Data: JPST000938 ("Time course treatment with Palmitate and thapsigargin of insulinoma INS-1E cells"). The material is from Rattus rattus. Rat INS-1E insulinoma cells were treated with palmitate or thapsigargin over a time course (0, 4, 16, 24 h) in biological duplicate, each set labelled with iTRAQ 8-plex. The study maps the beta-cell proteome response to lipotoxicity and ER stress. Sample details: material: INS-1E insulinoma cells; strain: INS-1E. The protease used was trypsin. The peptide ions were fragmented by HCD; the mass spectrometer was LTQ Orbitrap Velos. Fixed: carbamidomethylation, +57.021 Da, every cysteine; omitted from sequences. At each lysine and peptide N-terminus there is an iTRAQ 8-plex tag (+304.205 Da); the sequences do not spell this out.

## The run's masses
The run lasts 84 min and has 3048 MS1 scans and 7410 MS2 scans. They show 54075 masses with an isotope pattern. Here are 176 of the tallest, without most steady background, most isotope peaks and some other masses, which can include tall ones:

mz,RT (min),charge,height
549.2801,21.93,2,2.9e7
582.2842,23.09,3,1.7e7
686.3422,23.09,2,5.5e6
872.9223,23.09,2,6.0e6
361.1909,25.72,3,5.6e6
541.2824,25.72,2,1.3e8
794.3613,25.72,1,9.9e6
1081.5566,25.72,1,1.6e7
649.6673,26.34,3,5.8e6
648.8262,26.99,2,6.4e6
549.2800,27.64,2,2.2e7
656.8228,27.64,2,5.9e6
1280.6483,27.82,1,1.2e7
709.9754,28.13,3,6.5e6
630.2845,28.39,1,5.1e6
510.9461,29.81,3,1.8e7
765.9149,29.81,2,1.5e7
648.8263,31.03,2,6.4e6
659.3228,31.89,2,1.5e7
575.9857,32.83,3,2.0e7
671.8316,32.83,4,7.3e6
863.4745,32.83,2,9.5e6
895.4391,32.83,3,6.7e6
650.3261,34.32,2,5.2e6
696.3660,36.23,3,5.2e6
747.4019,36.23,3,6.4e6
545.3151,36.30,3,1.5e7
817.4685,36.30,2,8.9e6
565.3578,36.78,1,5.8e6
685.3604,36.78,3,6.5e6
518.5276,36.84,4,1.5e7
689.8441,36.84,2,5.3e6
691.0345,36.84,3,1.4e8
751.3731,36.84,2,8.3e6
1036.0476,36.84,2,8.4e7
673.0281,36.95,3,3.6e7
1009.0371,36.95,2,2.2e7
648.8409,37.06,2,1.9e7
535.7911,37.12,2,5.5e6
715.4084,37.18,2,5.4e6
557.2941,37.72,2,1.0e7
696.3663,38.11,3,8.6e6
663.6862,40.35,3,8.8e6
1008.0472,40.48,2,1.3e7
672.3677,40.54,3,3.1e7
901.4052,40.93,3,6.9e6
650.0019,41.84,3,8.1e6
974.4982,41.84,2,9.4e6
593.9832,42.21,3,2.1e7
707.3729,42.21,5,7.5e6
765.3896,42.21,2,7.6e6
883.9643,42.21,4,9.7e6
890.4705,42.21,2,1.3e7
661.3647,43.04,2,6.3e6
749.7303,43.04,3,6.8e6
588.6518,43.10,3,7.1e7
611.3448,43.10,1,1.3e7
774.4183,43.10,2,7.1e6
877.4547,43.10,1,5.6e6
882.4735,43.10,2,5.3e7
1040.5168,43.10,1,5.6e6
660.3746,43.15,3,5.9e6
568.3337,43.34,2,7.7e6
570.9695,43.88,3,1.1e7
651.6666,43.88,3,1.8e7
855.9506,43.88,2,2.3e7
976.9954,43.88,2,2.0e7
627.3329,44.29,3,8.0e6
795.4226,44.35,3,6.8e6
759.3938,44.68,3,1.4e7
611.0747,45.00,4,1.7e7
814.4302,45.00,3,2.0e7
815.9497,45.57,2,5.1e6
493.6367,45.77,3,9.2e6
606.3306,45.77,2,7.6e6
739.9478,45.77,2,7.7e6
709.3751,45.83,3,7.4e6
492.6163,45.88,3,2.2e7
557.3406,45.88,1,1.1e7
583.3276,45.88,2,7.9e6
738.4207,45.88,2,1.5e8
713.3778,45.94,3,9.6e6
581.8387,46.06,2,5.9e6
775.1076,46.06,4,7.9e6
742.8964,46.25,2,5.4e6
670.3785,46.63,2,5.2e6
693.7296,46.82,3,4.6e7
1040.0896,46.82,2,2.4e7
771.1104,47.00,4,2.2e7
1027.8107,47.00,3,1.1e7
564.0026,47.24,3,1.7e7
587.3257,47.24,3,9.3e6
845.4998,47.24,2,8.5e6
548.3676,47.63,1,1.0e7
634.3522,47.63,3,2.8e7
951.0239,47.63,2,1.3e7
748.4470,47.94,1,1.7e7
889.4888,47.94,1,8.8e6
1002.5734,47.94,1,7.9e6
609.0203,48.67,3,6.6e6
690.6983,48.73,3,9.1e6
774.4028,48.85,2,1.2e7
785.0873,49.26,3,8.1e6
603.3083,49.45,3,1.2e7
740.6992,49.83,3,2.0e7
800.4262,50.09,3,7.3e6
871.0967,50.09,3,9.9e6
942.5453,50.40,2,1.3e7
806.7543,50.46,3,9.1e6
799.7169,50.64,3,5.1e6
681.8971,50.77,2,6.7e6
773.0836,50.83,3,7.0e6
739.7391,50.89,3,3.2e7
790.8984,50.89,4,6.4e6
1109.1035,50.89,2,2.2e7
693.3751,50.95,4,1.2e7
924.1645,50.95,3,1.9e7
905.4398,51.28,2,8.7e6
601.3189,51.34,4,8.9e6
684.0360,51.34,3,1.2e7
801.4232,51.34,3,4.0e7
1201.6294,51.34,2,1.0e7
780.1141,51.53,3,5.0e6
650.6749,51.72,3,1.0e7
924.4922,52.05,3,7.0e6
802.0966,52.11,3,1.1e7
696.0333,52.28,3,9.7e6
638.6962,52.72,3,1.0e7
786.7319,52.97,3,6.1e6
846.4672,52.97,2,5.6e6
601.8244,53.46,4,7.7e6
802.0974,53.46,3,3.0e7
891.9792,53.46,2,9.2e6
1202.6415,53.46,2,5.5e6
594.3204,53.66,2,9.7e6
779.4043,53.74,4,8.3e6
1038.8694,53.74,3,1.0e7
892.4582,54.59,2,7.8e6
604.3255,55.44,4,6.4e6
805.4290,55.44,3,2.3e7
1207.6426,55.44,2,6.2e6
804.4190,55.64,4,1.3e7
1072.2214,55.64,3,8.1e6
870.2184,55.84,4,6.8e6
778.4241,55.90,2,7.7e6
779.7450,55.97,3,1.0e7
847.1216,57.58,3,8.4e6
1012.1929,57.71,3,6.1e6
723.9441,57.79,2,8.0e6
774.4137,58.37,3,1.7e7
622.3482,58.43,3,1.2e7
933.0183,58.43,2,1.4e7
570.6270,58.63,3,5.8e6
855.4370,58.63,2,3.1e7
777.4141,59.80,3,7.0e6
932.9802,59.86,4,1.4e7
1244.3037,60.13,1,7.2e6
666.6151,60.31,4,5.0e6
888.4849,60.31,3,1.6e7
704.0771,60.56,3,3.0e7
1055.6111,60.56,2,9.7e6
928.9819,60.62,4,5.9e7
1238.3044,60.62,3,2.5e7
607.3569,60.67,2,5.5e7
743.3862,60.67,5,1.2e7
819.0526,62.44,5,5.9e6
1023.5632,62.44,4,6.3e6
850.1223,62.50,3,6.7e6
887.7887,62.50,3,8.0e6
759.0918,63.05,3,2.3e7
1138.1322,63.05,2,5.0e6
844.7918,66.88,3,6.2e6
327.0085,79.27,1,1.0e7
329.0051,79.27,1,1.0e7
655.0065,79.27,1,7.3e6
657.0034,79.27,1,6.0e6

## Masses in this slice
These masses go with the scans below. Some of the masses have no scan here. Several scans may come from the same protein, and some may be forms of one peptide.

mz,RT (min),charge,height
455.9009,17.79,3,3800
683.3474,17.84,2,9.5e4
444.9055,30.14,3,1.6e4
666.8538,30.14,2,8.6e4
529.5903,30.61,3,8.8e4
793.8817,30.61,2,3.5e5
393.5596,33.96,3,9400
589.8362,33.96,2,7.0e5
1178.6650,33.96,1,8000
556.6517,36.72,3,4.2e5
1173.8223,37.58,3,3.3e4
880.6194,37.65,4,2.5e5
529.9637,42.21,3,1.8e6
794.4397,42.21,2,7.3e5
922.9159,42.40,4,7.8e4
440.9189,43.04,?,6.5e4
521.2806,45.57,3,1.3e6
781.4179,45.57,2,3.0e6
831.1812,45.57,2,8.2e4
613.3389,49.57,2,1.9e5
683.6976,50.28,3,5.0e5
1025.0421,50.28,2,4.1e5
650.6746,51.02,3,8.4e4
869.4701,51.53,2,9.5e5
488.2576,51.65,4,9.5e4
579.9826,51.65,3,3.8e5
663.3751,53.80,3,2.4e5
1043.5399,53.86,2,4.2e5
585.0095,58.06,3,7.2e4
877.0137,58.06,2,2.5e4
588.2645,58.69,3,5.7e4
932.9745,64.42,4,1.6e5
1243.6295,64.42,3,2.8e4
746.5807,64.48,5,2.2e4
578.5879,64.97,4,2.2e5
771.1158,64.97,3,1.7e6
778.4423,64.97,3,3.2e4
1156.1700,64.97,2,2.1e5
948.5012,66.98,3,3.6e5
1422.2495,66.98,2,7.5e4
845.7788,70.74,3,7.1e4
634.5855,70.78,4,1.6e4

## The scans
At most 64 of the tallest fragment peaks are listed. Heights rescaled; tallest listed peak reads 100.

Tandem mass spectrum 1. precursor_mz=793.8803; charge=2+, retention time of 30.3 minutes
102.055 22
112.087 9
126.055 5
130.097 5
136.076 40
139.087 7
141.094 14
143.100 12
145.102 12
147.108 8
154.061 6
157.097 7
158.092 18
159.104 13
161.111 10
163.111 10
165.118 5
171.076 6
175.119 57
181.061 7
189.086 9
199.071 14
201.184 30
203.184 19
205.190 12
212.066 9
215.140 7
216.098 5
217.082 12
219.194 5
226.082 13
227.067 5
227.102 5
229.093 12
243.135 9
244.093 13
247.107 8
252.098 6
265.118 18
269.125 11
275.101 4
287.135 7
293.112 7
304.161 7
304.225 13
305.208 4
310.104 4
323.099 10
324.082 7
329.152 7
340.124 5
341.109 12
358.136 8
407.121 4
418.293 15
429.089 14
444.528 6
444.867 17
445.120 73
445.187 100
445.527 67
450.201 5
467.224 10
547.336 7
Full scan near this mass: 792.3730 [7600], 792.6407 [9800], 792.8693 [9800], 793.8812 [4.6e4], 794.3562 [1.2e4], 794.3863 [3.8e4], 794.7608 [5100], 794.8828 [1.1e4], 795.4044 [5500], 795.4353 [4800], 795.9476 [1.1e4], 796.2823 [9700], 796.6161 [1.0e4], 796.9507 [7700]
Identified fragments:
mz,ion
102.055,imm. E
112.087,imm. R-NH3
136.076,imm. Y
158.092,y1-NH3
175.119,y1
287.135,y2-NH3
304.161,y2
305.208,tag ion
418.293,b1
450.201,y3-NH3
467.224,y3
547.336,b2
Plausible peptides:
1. LESENNEYER (confident)
Source protein: Pre-mRNA-processing factor 6 (Prpf6, A1A5S1, Rattus norvegicus)

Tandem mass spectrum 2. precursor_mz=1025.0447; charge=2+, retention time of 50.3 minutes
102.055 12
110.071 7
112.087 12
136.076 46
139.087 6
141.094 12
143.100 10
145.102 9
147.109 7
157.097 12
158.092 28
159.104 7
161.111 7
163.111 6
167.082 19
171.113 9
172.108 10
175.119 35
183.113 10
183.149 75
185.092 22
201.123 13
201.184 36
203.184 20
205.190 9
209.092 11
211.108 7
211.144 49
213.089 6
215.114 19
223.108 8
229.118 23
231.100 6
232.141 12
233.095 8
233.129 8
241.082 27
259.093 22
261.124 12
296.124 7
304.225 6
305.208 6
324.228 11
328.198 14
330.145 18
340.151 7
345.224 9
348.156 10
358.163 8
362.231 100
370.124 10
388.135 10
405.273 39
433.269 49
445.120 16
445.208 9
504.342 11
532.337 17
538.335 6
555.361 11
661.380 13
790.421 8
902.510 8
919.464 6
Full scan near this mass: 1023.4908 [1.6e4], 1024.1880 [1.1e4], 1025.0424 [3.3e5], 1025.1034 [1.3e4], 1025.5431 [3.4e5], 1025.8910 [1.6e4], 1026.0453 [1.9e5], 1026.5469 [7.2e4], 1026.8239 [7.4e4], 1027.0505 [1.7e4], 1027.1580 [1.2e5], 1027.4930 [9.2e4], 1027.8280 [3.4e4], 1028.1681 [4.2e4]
Identified fragments:
mz,ion
102.055,imm. E
112.087,imm. R-NH3
136.076,imm. Y
157.097,internal PS-CO
158.092,y1-NH3
167.082,internal PS-H2O
171.113,internal AV
175.119,y1
183.149,internal PI-CO
185.092,internal PS
201.123,internal VE-CO
211.108,internal VE-H2O
211.144,internal PI
215.114,y2-NH3
229.118,internal VE
231.100,internal EE-CO
232.141,y2
233.129,internal YP-CO
241.082,internal EE-H2O
259.093,internal EE
261.124,internal YP
305.208,tag ion
324.228,internal PIL
328.198,y3-NH3
330.145,internal PSY-H2O
340.151,internal VEE-H2O
345.224,y3
348.156,internal PSY
358.163,internal VEE
362.231,b1
370.124,internal EEE-H2O
388.135,internal EEE
405.273,a2
433.269,b2
445.208,internal PSYP
504.342,a3
532.337,b3
538.335,y5-NH3
555.361,y5
661.380,b4
790.421,b5
902.510,y8
919.464,b6
Plausible peptides:
1. GAVEEEVEPSYPILGR (confident)
Source protein: Supervillin (Svil, A0A8I6GFU3, Rattus norvegicus)

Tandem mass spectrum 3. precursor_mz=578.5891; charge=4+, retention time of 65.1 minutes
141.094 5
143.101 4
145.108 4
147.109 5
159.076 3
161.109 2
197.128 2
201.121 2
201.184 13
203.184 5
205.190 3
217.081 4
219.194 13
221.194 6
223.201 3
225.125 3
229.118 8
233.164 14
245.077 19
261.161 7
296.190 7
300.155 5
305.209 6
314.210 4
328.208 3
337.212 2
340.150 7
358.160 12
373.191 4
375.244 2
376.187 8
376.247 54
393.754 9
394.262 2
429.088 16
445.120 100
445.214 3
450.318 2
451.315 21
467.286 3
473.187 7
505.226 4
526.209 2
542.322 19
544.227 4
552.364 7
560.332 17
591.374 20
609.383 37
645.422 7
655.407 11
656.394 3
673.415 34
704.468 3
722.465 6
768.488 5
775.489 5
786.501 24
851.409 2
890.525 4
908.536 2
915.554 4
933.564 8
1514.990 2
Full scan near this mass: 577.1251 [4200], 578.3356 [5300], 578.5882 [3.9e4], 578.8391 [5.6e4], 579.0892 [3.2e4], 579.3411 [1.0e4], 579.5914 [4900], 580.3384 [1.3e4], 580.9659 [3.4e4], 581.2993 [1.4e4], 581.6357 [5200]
Identified fragments:
mz,ion
159.076,internal GT
201.121,internal SI
217.081,internal DE-CO
229.118,internal ID
233.164,internal IF-CO
245.077,internal DE
261.161,internal IF
296.190,y3-H2O++
300.155,internal LDA
305.209,tag ion
314.210,internal SII
340.150,internal IDE-H2O
358.160,internal IDE
376.187,internal FID
376.247,b1
451.315,y1
473.187,internal DELD
505.226,internal FIDE
542.322,b3-H2O
552.364,y2
560.332,b3
591.374,y3-H2O
609.383,y3
645.422,a4
655.407,b4-H2O
673.415,b4
704.468,y4-H2O
722.465,y4
768.488,b5-H2O
775.489,y5-H2O
786.501,b5
890.525,y6-H2O
908.536,y6
915.554,b6-H2O
933.564,b6
Plausible peptides:
1. APSIIFIDELDAIGTK (confident)
Source protein: 26S proteasome regulatory subunit 6A (Psmc3, Q63569, Rattus norvegicus)

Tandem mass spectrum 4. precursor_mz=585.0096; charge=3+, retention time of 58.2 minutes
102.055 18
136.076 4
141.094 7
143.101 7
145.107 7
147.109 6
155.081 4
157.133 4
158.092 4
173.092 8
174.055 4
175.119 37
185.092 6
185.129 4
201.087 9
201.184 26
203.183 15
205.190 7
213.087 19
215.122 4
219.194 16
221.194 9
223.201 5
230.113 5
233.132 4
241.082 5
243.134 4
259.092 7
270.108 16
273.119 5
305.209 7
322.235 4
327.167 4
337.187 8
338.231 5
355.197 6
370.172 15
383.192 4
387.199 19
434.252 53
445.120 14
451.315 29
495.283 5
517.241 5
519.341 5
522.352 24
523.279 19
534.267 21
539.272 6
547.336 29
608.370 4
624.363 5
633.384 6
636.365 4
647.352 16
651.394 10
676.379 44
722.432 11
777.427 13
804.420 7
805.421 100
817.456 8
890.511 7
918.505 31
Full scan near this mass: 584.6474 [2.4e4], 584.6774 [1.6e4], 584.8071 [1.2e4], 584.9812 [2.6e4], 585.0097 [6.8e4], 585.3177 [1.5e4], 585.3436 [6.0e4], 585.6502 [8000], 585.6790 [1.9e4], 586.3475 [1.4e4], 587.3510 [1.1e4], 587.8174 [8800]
Identified fragments:
mz,ion
102.055,imm. E
157.133,internal LA-CO
173.092,internal AE-CO
185.129,internal LA
201.087,internal AE
241.082,internal EE-H2O
243.134,internal IE
259.092,internal EE
305.209,tag ion
434.252,b1
451.315,y1
519.341,a2
522.352,y2
547.336,b2
633.384,y3-H2O
651.394,y3
676.379,b3
722.432,y4
777.427,a4
805.421,b4
890.511,a5
918.505,b5
Plausible peptides:
1. EIEELLAEAK (confident)
Source protein: BTB/POZ domain-containing adapter for CUL3-mediated RhoA degradation protein 3 (Kctd10, Q7TPL3, Rattus norvegicus)

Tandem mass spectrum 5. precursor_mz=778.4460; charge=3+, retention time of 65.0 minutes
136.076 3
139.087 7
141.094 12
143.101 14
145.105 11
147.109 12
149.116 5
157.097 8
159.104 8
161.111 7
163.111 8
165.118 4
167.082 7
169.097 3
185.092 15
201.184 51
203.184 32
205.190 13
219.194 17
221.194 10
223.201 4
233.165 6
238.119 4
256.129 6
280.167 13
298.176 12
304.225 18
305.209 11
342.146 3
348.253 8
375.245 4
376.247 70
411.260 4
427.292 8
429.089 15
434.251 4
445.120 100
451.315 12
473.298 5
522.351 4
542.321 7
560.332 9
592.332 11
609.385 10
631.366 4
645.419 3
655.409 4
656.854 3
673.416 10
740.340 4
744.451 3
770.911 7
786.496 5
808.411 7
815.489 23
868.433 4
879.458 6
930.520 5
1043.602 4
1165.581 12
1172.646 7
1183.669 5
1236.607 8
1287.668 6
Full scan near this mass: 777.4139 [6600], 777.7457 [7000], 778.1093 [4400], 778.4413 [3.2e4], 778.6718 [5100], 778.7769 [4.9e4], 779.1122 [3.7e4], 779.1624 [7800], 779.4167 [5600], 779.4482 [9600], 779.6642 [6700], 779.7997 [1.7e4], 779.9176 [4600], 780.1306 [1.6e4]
Identified fragments: none
Plausible peptides: unknown

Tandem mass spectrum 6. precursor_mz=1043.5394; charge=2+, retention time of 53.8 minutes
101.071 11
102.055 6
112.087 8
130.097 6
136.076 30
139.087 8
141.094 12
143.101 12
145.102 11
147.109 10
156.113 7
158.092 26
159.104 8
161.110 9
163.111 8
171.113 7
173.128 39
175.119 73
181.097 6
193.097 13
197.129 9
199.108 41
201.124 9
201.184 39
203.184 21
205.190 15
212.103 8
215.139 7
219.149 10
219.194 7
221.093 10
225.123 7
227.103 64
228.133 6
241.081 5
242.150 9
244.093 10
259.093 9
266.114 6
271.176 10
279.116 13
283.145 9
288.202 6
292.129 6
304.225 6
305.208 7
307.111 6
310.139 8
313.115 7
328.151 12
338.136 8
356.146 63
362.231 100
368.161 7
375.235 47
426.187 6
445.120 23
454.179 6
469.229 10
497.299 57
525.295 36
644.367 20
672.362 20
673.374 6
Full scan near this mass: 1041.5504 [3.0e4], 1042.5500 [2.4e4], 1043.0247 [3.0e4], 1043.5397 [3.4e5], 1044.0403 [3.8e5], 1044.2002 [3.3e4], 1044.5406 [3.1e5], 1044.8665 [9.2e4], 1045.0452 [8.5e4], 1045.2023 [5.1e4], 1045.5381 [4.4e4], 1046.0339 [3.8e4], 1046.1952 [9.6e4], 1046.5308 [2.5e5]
Identified fragments:
mz,ion
101.071,imm. Q
102.055,imm. E
112.087,imm. R-NH3
136.076,imm. Y
158.092,y1-NH3
175.119,y1
271.176,y2-NH3
288.202,y2
305.208,tag ion
310.139,internal TPE-H2O
328.151,internal TPE
338.136,internal PEE-H2O
356.146,internal PEE
362.231,b1
375.235,y3
469.229,internal PEEL
497.299,a2
525.295,b2
644.367,a3
672.362,b3
673.374,b3 M+1
Plausible peptides:
1. GYFVQTPEELQDSLR (fairly confident)
Source protein: 2-hydroxyacyl-CoA lyase 1 (Hacl1, Q8CHM7, Rattus norvegicus)

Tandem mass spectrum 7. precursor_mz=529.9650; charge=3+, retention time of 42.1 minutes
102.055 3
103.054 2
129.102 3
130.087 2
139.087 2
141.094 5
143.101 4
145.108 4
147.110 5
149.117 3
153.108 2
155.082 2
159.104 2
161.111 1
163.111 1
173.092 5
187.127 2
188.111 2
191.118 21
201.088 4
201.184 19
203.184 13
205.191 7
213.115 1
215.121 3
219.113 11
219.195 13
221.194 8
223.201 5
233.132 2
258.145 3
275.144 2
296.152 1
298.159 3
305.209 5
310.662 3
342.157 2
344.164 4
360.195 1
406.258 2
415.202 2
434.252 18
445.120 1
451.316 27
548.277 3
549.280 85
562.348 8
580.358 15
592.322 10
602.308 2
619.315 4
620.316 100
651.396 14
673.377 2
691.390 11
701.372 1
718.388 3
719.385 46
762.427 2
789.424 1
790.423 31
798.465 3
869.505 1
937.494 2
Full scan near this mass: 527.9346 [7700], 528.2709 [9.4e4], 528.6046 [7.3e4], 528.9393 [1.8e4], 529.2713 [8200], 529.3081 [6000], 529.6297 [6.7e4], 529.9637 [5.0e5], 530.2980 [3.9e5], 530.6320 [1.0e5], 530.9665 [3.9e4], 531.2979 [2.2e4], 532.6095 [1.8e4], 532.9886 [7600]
Identified fragments:
mz,ion
102.055,imm. E
173.092,internal AE-CO
191.118,internal AF-CO
201.088,internal AE
219.113,internal AF
305.209,tag ion
406.258,a1
434.252,b1
451.316,y1
549.280,b2
562.348,y2-H2O
580.358,y2
592.322,a3
602.308,b3-H2O
620.316,b3
651.396,y3
691.390,a4
701.372,b4-H2O
719.385,b4
762.427,a5
790.423,b5
798.465,y4
869.505,y5
937.494,b6
Plausible peptides:
1. EDAVAFAEK (confident)
Source protein: NADH dehydrogenase [ubiquinone] iron-sulfur protein 4, mitochondrial (Ndufs4, Q5XIF3, Rattus norvegicus)

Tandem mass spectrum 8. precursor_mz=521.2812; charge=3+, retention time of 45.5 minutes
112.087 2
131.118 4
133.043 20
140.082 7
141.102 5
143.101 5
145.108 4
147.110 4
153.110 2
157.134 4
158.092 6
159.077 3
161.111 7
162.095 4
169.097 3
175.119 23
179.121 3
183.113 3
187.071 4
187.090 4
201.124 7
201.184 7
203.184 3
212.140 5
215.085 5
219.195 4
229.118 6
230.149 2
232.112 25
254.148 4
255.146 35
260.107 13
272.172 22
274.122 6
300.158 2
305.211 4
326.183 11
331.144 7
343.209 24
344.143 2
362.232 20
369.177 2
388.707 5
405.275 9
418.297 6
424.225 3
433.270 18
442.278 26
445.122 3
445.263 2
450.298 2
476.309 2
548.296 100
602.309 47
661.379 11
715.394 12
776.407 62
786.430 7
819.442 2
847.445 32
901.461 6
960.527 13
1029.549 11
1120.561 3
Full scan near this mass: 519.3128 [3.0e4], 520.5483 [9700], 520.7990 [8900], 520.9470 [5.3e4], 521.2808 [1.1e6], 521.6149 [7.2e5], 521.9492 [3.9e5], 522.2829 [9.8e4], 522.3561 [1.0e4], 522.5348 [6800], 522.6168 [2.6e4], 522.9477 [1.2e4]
Identified fragments:
mz,ion
112.087,imm. R-NH3
133.043,imm. C(cam)
141.102,internal AP-CO
158.092,y1-NH3
159.077,internal AD-CO
169.097,internal AP
175.119,y1
187.071,internal AD
201.124,internal DI-CO
229.118,internal DI
232.112,internal CV-CO
255.146,y2-NH3
260.107,internal CV
272.172,y2
274.122,internal LC
300.158,internal ADI
305.211,tag ion
326.183,y3-NH3
331.144,internal CVA
343.209,y3
344.143,internal DID
362.232,b1
405.275,a2
433.270,b2
442.278,y4
548.296,b3
602.309,y5
661.379,b4
715.394,y6
776.407,b5
786.430,y7
819.442,a6
847.445,b6
901.461,y8
960.527,b7
1120.561,b8
Plausible peptides:
1. GADIDALCVAPR (confident)
Source protein: Poly(A) polymerase (Papola, A0A8I6A6U9, Rattus norvegicus)

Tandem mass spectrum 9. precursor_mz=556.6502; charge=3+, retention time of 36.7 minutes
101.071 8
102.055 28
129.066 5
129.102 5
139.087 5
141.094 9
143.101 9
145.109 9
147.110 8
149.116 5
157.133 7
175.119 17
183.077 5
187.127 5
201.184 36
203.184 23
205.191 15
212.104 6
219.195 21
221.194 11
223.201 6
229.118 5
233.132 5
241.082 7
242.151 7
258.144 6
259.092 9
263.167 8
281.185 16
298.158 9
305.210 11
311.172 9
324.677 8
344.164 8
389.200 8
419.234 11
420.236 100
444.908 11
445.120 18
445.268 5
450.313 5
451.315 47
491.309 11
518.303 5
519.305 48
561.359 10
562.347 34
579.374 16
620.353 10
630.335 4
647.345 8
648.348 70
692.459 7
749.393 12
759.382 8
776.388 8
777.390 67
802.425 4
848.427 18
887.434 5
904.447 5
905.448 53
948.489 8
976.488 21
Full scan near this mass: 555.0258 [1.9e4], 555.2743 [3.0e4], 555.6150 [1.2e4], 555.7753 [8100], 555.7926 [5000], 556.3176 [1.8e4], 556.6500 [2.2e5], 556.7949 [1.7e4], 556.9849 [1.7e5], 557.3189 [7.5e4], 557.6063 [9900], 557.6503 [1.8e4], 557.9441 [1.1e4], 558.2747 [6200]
Identified fragments:
mz,ion
101.071,imm. Q
102.055,imm. E
129.066,internal AG
229.118,internal VE
241.082,internal EE-H2O
242.151,internal LQ
259.092,internal EE
305.210,tag ion
420.236,b1
451.315,y1
491.309,a2
519.305,b2
561.359,y2-H2O
562.347,y2-NH3
579.374,y2
620.353,a3
630.335,b3-H2O
648.348,b3
692.459,y3
749.393,a4
759.382,b4-H2O
777.390,b4
848.427,b5
887.434,b6-H2O
905.448,b6
948.489,a7
976.488,b7
Plausible peptides:
1. DVEEAGALQK (confident)
Source protein: Rab proteins geranylgeranyltransferase component A 1 (Chm, P37727, Rattus norvegicus)

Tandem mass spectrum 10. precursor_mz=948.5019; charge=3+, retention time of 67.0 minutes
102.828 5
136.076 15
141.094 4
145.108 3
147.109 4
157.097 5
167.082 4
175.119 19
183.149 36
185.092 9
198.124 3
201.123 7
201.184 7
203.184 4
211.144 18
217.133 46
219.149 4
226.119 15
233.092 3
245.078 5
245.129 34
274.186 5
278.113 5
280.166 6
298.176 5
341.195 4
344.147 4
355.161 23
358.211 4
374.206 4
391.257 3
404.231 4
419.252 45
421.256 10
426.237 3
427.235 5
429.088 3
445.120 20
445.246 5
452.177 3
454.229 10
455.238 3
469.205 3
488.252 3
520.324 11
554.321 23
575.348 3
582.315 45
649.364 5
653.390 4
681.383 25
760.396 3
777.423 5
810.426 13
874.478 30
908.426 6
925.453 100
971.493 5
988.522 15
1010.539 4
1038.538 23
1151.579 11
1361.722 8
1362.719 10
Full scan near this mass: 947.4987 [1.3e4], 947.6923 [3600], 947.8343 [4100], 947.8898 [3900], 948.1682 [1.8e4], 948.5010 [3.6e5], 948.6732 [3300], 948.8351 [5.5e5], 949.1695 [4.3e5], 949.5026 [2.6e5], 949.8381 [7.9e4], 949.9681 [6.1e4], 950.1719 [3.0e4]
Identified fragments:
mz,ion
136.076,imm. Y
157.097,internal SP-CO
167.082,internal SP-H2O
175.119,y1
183.149,internal IP-CO
185.092,internal SP
198.124,internal PQ-CO
201.123,internal LS
211.144,internal IP
217.133,internal PF-CO
226.119,internal PQ
245.078,internal ED
245.129,internal PF
274.186,y2
278.113,internal YN
280.166,internal LSP-H2O
298.176,internal LSP
344.147,internal VED
355.161,internal PQE
358.211,internal IPF
374.206,internal PIY
391.257,a1
404.231,y3-NH3
419.252,b1
421.256,y3
445.246,internal PFLS
454.229,internal PQEV
455.238,internal PQEV M+1
469.205,internal NPQE
488.252,internal PIYN
520.324,y4
554.321,a2
582.315,b2
649.364,y5
653.390,a3
681.383,b3
760.396,y6-NH3
777.423,y6
810.426,b4
874.478,y7
908.426,b5-NH3
925.453,b5
971.493,y8-NH3
988.522,y8
1010.539,a6
1038.538,b6
1151.579,y9
1361.722,y11
1362.719,y11 M+1
Plausible peptides:
1. NYVEDIPFLSPIYNPQEVFVR (confident)
Source protein: Lysophosphatidic acid phosphatase type 6 (Acp6, F6Q1U6, Rattus norvegicus)

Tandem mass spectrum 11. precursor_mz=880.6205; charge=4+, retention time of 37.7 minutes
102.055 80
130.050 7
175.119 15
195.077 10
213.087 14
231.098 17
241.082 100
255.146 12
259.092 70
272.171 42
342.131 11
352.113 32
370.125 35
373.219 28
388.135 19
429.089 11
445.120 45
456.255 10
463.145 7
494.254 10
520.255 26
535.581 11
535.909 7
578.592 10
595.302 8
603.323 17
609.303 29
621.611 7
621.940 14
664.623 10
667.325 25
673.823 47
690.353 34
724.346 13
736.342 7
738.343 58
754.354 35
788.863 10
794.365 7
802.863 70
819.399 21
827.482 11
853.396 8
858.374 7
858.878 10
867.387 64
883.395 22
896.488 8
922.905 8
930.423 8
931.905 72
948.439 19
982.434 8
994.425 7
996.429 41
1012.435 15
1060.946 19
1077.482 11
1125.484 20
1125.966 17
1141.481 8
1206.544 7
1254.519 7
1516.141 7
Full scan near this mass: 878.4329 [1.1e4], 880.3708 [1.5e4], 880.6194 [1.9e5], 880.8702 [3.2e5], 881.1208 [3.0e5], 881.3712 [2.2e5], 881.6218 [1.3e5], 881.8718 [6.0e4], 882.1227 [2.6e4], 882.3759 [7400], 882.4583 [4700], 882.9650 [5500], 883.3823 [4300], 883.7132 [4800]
Identified fragments:
mz,ion
102.055,imm. E
175.119,y1
213.087,internal TE-H2O
231.098,internal TE
241.082,internal EE-H2O
255.146,y2-NH3
259.092,internal EE
272.171,y2
370.125,internal EEE-H2O
373.219,y3
388.135,internal EEE
456.255,y4-CH4SO
494.254,b5++
520.255,y4
535.581,b10+++
535.909,b10+++ M+1
578.592,b11+++
603.323,y5-CH4SO
609.303,b7++
621.611,b12+++
621.940,b12+++ M+1
664.623,b13+++
667.325,y5
673.823,b8++
690.353,y6-CH4SO
736.342,y6-H2O
738.343,b9++
754.354,y6
794.365,b10-NH3++
802.863,b10++
819.399,y7-CH4SO
827.482,b4
858.374,b11-H2O++
858.878,b11-NH3++
867.387,b11++
883.395,y7
922.905,b12-H2O++
931.905,b12++
948.439,y8-CH4SO
994.425,y8-H2O
996.429,b13++
1012.435,y8
1060.946,b14++
1077.482,y9-CH4SO
1125.484,b15++
1141.481,y9
1254.519,b17++
Plausible peptides:
1. TRQHCTEEEEEEEEEEEEESFM[Oxidation]TPR (confident)
Source protein: Protein phosphatase 4, regulatory subunit 2 (Ppp4r2, D4A8H5, Rattus norvegicus)

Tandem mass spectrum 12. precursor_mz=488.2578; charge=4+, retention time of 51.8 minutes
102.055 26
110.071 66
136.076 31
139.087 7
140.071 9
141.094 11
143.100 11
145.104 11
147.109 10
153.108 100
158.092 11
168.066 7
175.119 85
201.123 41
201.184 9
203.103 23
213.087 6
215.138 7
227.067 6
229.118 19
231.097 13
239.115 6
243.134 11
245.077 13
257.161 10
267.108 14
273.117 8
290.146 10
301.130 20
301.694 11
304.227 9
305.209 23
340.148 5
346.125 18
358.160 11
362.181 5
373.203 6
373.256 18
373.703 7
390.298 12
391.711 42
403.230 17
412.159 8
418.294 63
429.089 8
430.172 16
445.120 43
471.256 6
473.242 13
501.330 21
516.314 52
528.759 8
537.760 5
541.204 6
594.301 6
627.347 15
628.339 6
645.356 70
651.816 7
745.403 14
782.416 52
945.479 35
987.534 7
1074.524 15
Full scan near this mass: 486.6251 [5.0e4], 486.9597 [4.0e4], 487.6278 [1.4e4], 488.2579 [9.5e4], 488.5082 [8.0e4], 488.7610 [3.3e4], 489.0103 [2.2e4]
Identified fragments:
mz,ion
102.055,imm. E
110.071,imm. H
136.076,imm. Y
158.092,y1-NH3
175.119,y1
201.123,internal DL-CO
203.103,internal TE-CO
213.087,internal TE-H2O
215.138,internal LE-CO
227.067,internal ED-H2O
229.118,internal DL
231.097,internal TE
239.115,internal HE-CO
243.134,internal LE
245.077,internal ED
267.108,internal HE
273.117,y2-NH3
290.146,y2
301.130,internal YH
305.209,tag ion
340.148,internal EDL-H2O
346.125,internal TED
358.160,internal EDL
390.298,a1
391.711,y6++
403.230,y3
412.159,internal EYH-H2O
418.294,b1
430.172,internal EYH
473.242,y7++
501.330,b2-H2O
516.314,y4
528.759,y8-H2O++
537.760,y8++
594.301,y9++
627.347,y5-H2O
645.356,y5
651.816,y10++
745.403,b4-H2O
782.416,y6
945.479,y7
987.534,b6-H2O
1074.524,y8
Plausible peptides:
1. LTEDLEYHELLDR (confident)
Source protein: Oxysterol-binding protein (Osbp, D4A9D8, Rattus norvegicus)

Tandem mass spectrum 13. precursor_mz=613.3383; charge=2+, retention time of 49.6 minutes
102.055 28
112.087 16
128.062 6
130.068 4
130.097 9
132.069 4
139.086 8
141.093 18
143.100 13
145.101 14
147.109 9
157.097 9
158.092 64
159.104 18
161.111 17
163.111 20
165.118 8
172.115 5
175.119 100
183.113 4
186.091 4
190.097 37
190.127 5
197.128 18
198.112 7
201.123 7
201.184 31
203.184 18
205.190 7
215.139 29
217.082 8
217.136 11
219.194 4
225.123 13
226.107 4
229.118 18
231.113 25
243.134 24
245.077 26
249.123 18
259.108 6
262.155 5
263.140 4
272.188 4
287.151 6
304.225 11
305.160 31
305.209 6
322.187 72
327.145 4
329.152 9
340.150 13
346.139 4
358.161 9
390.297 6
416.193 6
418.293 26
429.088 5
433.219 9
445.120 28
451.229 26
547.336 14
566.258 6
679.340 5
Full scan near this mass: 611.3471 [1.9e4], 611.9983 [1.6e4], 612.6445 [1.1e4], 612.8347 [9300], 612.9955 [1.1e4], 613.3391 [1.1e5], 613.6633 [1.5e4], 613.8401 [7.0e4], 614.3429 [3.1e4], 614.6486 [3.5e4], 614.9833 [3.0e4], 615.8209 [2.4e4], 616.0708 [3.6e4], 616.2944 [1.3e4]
Identified fragments:
mz,ion
102.055,imm. E
112.087,imm. R-NH3
158.092,y1-NH3
175.119,y1
305.160,y2-NH3
305.209,tag ion
322.187,y2
340.150,internal ELD-H2O
358.161,internal ELD
418.293,b1
433.219,y3-H2O
451.229,y3
547.336,b2
566.258,y4
679.340,y5
Plausible peptides:
1. LELDEFR (fairly confident)
Source protein: Centrosomal protein of 55 kDa (Cep55, Q4V7C8, Rattus norvegicus)

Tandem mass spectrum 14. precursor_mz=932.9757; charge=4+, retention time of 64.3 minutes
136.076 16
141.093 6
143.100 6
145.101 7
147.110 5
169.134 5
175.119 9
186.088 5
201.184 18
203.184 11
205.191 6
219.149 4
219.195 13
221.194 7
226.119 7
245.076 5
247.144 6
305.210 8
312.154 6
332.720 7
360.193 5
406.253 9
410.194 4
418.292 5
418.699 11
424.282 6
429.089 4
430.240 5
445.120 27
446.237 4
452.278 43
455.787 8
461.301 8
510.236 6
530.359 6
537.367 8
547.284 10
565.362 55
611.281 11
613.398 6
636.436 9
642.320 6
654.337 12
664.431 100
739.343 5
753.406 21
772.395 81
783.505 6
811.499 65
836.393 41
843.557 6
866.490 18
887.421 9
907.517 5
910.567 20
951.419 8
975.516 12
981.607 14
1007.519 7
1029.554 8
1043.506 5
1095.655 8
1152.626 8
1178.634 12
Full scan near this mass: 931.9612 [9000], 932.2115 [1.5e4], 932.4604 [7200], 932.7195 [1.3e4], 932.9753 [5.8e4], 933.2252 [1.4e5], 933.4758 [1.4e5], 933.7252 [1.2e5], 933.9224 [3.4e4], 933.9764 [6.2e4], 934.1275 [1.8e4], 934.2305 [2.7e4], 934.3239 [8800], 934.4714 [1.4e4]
Identified fragments:
mz,ion
175.119,y1
186.088,internal AN
219.149,internal VF-CO
226.119,internal PQ
245.076,internal DE
247.144,internal VF
305.210,tag ion
312.154,internal VDP
418.699,y7++
424.282,a1
446.237,y4-CH4SO
452.278,b1
510.236,y4
530.359,internal PK
537.367,a2
547.284,y5-CH4SO
565.362,b2
611.281,y5
636.436,a3
664.431,b3
739.343,y6
772.395,y7-CH4SO
783.505,a4
811.499,b4
836.393,y7
887.421,y8-CH4SO
907.517,internal PKTFE
910.567,b5
951.419,y8
975.516,y15-CH4SO++
981.607,b6
1007.519,y15++
1043.506,y10-CH4SO
1095.655,b7
Plausible peptides:
1. FLVFVANFDENDPKTFEGVDPQTTSM[Oxidation]R (confident)
Source protein: Rab GDP dissociation inhibitor alpha (Gdi1, P50398, Rattus norvegicus)

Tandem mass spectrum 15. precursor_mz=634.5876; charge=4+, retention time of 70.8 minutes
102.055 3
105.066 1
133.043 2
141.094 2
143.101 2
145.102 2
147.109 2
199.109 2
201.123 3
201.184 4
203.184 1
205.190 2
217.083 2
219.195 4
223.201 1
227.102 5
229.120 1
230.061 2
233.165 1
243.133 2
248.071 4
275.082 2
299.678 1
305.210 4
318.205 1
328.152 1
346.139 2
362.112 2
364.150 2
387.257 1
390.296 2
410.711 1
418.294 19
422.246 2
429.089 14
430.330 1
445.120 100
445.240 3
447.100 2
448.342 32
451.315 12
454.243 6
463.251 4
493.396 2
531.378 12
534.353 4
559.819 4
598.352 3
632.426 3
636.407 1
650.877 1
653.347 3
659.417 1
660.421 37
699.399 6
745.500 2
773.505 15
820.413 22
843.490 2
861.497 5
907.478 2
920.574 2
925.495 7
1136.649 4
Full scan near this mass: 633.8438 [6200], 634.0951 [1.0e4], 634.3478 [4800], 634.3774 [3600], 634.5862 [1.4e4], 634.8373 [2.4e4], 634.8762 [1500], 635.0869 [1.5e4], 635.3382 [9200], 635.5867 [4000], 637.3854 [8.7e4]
Identified fragments:
mz,ion
102.055,imm. E
133.043,imm. C(cam)
299.678,y2++
305.210,tag ion
328.152,internal PET
346.139,internal FTD-H2O
362.112,internal SCN
364.150,internal FTD
390.296,a1
418.294,b1
451.315,y1
454.243,y5-H2O++
463.251,y5++
531.378,b2
534.353,y2-CH4SO
598.352,y2
632.426,a3
660.421,b3
699.399,y3
745.500,a4
773.505,b4
861.497,y5-CH4SO
907.478,y5-H2O
920.574,b5
925.495,y5
1136.649,b7
Plausible peptides:
1. LLELFTDLSCNPETM[Oxidation]K (confident)
Source protein: BRO1 domain-containing protein BROX (Brox, Q4V8K5, Rattus norvegicus)

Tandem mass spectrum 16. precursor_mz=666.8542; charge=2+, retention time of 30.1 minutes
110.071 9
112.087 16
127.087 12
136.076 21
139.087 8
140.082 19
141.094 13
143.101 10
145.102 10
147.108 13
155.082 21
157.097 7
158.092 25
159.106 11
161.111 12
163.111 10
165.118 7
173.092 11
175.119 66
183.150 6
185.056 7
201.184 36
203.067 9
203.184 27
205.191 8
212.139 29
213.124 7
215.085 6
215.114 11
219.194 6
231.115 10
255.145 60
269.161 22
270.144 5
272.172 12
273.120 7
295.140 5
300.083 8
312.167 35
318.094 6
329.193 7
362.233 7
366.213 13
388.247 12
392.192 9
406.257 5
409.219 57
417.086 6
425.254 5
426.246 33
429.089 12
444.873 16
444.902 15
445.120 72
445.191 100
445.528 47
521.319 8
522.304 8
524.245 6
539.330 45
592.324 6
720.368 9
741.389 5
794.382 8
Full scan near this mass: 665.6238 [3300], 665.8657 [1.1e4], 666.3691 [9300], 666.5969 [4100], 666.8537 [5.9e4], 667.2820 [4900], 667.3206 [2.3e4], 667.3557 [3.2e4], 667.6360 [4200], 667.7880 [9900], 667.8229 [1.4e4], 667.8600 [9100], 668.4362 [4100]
Identified fragments:
mz,ion
112.087,imm. R-NH3
158.092,y1-NH3
175.119,y1
255.145,y2-NH3
272.172,y2
300.083,internal DSD-H2O
312.167,y3-NH3
318.094,internal DSD
329.193,y3
406.257,b1
409.219,y4-NH3
426.246,y4
522.304,y5-NH3
539.330,y5
592.324,b3
741.389,y7
794.382,b5
Plausible peptides:
1. TADSDLPGPR (fairly confident)
Source protein: Nuclear protein in the AT region (Predicted) (Npat, A6J4J5, Rattus norvegicus)

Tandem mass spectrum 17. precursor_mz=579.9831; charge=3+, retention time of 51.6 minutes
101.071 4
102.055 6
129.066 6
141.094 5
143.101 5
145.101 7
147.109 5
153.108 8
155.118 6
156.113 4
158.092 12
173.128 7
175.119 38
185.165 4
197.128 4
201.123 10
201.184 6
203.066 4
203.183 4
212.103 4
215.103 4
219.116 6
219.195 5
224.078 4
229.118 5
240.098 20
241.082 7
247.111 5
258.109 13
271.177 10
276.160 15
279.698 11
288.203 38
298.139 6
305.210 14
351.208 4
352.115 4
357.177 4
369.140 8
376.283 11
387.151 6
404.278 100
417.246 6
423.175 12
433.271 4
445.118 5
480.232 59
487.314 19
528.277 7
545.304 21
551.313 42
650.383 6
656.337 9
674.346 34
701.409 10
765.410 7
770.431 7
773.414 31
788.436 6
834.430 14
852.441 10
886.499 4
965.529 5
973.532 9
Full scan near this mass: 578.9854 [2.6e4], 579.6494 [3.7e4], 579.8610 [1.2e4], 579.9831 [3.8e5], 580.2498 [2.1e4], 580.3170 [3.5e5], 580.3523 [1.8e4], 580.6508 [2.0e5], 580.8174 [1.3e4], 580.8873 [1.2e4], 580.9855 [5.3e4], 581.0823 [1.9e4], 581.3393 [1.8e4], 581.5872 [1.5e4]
Identified fragments:
mz,ion
101.071,imm. Q
102.055,imm. E
158.092,y1-NH3
173.128,internal SL-CO
175.119,y1
201.123,internal SL
203.066,internal DS
215.103,internal VD
219.116,internal M[Oxidation]V-CO
229.118,internal VE
240.098,internal EQ-H2O
247.111,internal M[Oxidation]V
258.109,internal EQ
271.177,y2-NH3
288.203,y2
305.210,tag ion
357.177,internal VEQ
369.140,internal EQE-H2O
376.283,a1
387.151,internal EQE
404.278,b1
417.246,y3
487.314,b2-CH4SO
528.277,y4-NH3
545.304,y4
551.313,b2
650.383,b3
656.337,y5-H2O
674.346,y5
701.409,b4-CH4SO
765.410,b4
773.414,y6
788.436,b5-CH4SO
834.430,b5-H2O
852.441,b5
886.499,y7
965.529,b6
973.532,y8
Plausible peptides:
1. VM[Oxidation]VDSLVEQEIR (confident)
Source protein: Nuclear pore complex protein Nup107 (Nup107, P52590, Rattus norvegicus)

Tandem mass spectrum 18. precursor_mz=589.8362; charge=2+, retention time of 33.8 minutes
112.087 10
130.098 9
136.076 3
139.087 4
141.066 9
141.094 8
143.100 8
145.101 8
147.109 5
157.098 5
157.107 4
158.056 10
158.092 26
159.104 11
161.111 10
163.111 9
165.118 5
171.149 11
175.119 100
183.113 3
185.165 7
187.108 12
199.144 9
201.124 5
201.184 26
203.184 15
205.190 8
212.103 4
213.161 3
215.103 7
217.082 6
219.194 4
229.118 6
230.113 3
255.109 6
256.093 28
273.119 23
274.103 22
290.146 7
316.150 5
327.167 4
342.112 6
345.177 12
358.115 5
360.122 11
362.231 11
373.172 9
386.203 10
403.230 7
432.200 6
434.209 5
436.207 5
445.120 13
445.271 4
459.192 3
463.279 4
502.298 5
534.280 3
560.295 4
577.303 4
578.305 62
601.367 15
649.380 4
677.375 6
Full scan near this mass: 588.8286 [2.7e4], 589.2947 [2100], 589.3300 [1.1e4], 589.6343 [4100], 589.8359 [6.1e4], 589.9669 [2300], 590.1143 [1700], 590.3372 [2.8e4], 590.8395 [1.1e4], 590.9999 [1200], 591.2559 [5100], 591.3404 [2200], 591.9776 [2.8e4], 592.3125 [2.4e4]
Identified fragments:
mz,ion
112.087,imm. R-NH3
157.107,y1-H2O
158.092,y1-NH3
171.149,internal VV-CO
175.119,y1
185.165,internal VL-CO
187.108,internal DV-CO
199.144,internal VV
201.124,internal LD-CO
213.161,internal VL
215.103,internal DV
217.082,internal TD
229.118,internal LD
273.119,y2-NH3
290.146,y2
316.150,internal TDV
362.231,b1
386.203,y3-NH3
403.230,y3
445.271,b2-H2O
463.279,b2
502.298,y4
560.295,b3-H2O
578.305,b3
601.367,y5
649.380,a4
677.375,b4
Plausible peptides:
1. GTDVVLDR (confident)
Source protein: Intracellular hyaluronan-binding protein 4 (Habp4, A1L1K8, Rattus norvegicus)

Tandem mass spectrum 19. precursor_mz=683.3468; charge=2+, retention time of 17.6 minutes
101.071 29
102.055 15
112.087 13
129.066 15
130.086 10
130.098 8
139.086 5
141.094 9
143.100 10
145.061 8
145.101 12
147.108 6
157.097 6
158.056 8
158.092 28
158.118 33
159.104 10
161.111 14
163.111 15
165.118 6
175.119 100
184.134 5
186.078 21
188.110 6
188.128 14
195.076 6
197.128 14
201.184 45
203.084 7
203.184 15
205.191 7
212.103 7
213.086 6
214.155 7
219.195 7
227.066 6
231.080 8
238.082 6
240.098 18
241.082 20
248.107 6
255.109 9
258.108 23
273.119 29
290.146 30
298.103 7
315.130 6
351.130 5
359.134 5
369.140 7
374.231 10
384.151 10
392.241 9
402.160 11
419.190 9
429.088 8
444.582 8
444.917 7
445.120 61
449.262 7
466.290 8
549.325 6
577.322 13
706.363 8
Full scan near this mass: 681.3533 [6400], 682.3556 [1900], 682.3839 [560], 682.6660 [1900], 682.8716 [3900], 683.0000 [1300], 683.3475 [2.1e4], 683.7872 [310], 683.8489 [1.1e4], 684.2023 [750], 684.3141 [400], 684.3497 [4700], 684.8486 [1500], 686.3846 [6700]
Identified fragments:
mz,ion
101.071,imm. Q
102.055,imm. E
112.087,imm. R-NH3
158.092,y1-NH3
175.119,y1
273.119,y2-NH3
290.146,y2
315.130,internal GQE
392.241,b1
402.160,y3-NH3
419.190,y3
449.262,b2
549.325,a3
577.322,b3
706.363,b4
Plausible peptides:
1. SGQEQIEDR (confident)
Source protein: Huntingtin-interacting protein 1-related protein (Hip1r, Q99PW9, Rattus norvegicus)

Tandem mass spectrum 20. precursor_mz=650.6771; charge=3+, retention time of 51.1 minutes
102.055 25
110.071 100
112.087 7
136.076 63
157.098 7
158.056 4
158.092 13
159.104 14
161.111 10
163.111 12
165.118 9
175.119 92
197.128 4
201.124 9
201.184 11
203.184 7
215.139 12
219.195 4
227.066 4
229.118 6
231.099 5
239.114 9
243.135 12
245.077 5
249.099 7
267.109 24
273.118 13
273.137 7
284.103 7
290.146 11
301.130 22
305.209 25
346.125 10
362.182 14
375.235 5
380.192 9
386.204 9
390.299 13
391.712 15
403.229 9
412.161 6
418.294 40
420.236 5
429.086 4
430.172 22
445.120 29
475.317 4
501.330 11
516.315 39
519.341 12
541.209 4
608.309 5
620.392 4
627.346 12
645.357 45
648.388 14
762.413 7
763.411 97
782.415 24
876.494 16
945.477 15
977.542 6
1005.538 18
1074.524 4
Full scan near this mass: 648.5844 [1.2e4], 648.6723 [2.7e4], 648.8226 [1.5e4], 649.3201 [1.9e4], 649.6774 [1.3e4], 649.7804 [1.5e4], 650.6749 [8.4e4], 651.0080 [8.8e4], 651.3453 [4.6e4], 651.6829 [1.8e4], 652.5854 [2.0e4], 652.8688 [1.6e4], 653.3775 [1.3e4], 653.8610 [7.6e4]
The same neutral mass as scan 12, at another charge. Shared peaks include that scan's y2, y3, y4, y5, y6, y6++, y7 and y8.
Identified fragments:
mz,ion
102.055,imm. E
110.071,imm. H
112.087,imm. R-NH3
136.076,imm. Y
158.092,y1-NH3
175.119,y1
201.124,internal DL-CO
215.139,internal LE-CO
227.066,internal ED-H2O
229.118,internal DL
231.099,internal TE
239.114,internal HE-CO
243.135,internal LE
245.077,internal ED
249.099,internal HE-H2O
267.109,internal HE
273.118,y2-NH3
273.137,internal YH-CO
290.146,y2
301.130,internal YH
305.209,tag ion
346.125,internal TED
362.182,internal HEL-H2O
380.192,internal HEL
386.204,y3-NH3
390.299,a1
391.712,y6++
403.229,y3
412.161,internal EYH-H2O
418.294,b1
430.172,internal EYH
501.330,b2-H2O
516.315,y4
519.341,b2
620.392,a3
627.346,y5-H2O
645.357,y5
648.388,b3
763.411,b4
782.415,y6
876.494,b5
945.477,y7
977.542,a6
1005.538,b6
1074.524,y8
Plausible peptides:
1. LTEDLEYHELLDR (confident)
Source protein: Oxysterol-binding protein (Osbp, D4A9D8, Rattus norvegicus)

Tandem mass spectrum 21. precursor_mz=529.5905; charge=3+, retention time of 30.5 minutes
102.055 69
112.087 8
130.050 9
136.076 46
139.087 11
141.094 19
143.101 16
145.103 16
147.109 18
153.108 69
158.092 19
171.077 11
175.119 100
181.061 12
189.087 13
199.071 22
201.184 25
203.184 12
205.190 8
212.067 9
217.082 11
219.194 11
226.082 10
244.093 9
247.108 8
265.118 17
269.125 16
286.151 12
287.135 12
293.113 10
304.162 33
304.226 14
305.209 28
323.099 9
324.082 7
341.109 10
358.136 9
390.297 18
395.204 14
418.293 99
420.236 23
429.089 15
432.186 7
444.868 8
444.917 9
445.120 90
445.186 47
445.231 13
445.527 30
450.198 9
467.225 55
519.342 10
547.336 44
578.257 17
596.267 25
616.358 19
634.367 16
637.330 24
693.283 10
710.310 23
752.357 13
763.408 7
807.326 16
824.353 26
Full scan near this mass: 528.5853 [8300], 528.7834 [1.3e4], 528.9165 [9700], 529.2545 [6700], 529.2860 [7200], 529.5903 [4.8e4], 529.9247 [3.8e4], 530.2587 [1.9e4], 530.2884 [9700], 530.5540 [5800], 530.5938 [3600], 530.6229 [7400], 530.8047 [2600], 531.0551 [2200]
The same neutral mass as scan 1, at another charge and at about the same time. Shared peaks include scan 1's b1, b2, y1, y2 and y3.
Identified fragments:
mz,ion
102.055,imm. E
112.087,imm. R-NH3
136.076,imm. Y
158.092,y1-NH3
175.119,y1
189.087,internal ES-CO
199.071,internal ES-H2O
217.082,internal ES
226.082,internal EN-H2O
244.093,internal EN
265.118,internal EY-CO
286.151,y2-H2O
287.135,y2-NH3
293.113,internal EY
304.162,y2
305.209,tag ion
358.136,internal ENN
390.297,a1
418.293,b1
450.198,y3-NH3
467.225,y3
519.342,a2
547.336,b2
578.257,y4-H2O
596.267,y4
616.358,b3-H2O
634.367,b3
693.283,y5-NH3
710.310,y5
763.408,b4
807.326,y6-NH3
824.353,y6
Plausible peptides:
1. LESENNEYER (confident)
Source protein: Pre-mRNA-processing factor 6 (Prpf6, A1A5S1, Rattus norvegicus)

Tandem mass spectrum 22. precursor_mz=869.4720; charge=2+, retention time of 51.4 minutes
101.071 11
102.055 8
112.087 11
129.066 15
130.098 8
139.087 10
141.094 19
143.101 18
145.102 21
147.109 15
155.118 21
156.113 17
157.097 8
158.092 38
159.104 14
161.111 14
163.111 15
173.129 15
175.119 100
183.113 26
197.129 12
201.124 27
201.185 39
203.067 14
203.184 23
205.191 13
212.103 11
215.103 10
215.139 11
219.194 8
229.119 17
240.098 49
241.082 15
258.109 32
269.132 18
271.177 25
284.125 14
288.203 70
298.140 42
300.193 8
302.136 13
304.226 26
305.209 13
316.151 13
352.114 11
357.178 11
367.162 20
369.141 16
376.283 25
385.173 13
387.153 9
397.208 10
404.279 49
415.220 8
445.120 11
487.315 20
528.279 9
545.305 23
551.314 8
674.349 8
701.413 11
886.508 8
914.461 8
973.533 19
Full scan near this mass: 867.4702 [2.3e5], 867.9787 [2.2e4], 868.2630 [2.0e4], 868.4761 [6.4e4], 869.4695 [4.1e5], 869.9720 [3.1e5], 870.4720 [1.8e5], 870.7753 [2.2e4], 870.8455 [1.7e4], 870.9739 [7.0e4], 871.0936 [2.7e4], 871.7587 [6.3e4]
Same neutral mass as scan 17, in a different charge state and at about the same time. Recurring here: scan 17's b1, b2, y1, y2, y4, y5, y7 and y8.
Identified fragments:
mz,ion
101.071,imm. Q
102.055,imm. E
112.087,imm. R-NH3
158.092,y1-NH3
175.119,y1
271.177,y2-NH3
284.125,internal VDS-H2O
288.203,y2
298.140,internal DSL-H2O
300.193,internal SLV
302.136,internal VDS
305.209,tag ion
316.151,internal DSL
357.178,internal VEQ
369.141,internal EQE-H2O
376.283,a1
387.153,internal EQE
404.279,b1
415.220,internal VDSL
487.315,b2-CH4SO
528.279,y4-NH3
545.305,y4
551.314,b2
674.349,y5
701.413,b4-CH4SO
886.508,y7
973.533,y8
Plausible peptides:
1. VM[Oxidation]VDSLVEQEIR (confident)
Source protein: Nuclear pore complex protein Nup107 (Nup107, P52590, Rattus norvegicus)

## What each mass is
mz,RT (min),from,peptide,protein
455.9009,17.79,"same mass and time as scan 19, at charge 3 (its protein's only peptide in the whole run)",SGQEQIEDR,Hip1r (rests on one peptide)
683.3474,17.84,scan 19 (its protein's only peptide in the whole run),SGQEQIEDR,Hip1r (rests on one peptide)
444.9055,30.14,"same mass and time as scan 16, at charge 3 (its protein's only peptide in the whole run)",TADSDLPGPR,Npat (rests on one peptide)
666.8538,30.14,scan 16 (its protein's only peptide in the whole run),TADSDLPGPR,Npat (rests on one peptide)
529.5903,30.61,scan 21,LESENNEYER,Prpf6
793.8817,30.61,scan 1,LESENNEYER,Prpf6
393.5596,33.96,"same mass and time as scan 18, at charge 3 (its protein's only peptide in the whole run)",GTDVVLDR,Habp4 (rests on one peptide)
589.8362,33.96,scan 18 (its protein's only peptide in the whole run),GTDVVLDR,Habp4 (rests on one peptide)
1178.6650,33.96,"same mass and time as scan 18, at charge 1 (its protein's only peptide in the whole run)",GTDVVLDR,Habp4 (rests on one peptide)
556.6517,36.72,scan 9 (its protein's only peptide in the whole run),DVEEAGALQK,Chm (rests on one peptide)
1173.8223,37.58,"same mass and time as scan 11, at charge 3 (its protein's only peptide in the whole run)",TRQHCTEEEEEEEEEEEEESFM[Oxidation]TPR,Ppp4r2 (rests on one peptide)
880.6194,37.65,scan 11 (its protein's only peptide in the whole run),TRQHCTEEEEEEEEEEEEESFM[Oxidation]TPR,Ppp4r2 (rests on one peptide)
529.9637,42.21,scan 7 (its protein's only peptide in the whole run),EDAVAFAEK,Ndufs4 (rests on one peptide)
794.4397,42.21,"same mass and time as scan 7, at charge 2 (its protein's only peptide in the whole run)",EDAVAFAEK,Ndufs4 (rests on one peptide)
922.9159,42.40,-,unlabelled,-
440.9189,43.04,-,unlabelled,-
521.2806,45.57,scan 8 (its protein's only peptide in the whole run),GADIDALCVAPR,Papola (rests on one peptide)
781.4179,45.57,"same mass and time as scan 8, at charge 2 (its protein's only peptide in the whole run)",GADIDALCVAPR,Papola (rests on one peptide)
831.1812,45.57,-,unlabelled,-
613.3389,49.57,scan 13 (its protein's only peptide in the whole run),LELDEFR,Cep55 (rests on one peptide)
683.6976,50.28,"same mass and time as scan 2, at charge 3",GAVEEEVEPSYPILGR,Svil
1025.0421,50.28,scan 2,GAVEEEVEPSYPILGR,Svil
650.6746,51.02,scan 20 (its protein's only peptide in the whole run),LTEDLEYHELLDR,Osbp (rests on one peptide)
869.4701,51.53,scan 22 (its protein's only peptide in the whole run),VM[Oxidation]VDSLVEQEIR,Nup107 (rests on one peptide)
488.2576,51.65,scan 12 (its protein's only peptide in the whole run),LTEDLEYHELLDR,Osbp (rests on one peptide)
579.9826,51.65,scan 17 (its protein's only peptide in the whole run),VM[Oxidation]VDSLVEQEIR,Nup107 (rests on one peptide)
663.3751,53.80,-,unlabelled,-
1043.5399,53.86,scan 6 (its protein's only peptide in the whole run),GYFVQTPEELQDSLR,Hacl1 (rests on one peptide)
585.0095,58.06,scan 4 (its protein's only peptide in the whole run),EIEELLAEAK,Kctd10 (rests on one peptide)
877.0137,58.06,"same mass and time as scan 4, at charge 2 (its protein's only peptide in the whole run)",EIEELLAEAK,Kctd10 (rests on one peptide)
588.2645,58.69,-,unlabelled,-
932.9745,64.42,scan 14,FLVFVANFDENDPKTFEGVDPQTTSM[Oxidation]R,Gdi1
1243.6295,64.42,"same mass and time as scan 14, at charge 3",FLVFVANFDENDPKTFEGVDPQTTSM[Oxidation]R,Gdi1
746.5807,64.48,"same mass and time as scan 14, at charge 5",FLVFVANFDENDPKTFEGVDPQTTSM[Oxidation]R,Gdi1
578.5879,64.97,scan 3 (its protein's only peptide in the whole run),APSIIFIDELDAIGTK,Psmc3 (rests on one peptide)
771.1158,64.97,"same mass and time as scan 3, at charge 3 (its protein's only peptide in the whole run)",APSIIFIDELDAIGTK,Psmc3 (rests on one peptide)
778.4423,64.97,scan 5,unlabelled,-
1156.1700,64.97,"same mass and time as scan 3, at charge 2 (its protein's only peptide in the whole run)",APSIIFIDELDAIGTK,Psmc3 (rests on one peptide)
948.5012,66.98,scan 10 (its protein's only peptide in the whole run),NYVEDIPFLSPIYNPQEVFVR,Acp6 (rests on one peptide)
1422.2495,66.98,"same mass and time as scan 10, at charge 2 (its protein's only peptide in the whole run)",NYVEDIPFLSPIYNPQEVFVR,Acp6 (rests on one peptide)
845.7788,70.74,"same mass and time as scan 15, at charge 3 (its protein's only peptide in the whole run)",LLELFTDLSCNPETM[Oxidation]K,Brox (rests on one peptide)
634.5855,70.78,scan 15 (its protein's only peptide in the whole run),LLELFTDLSCNPETM[Oxidation]K,Brox (rests on one peptide)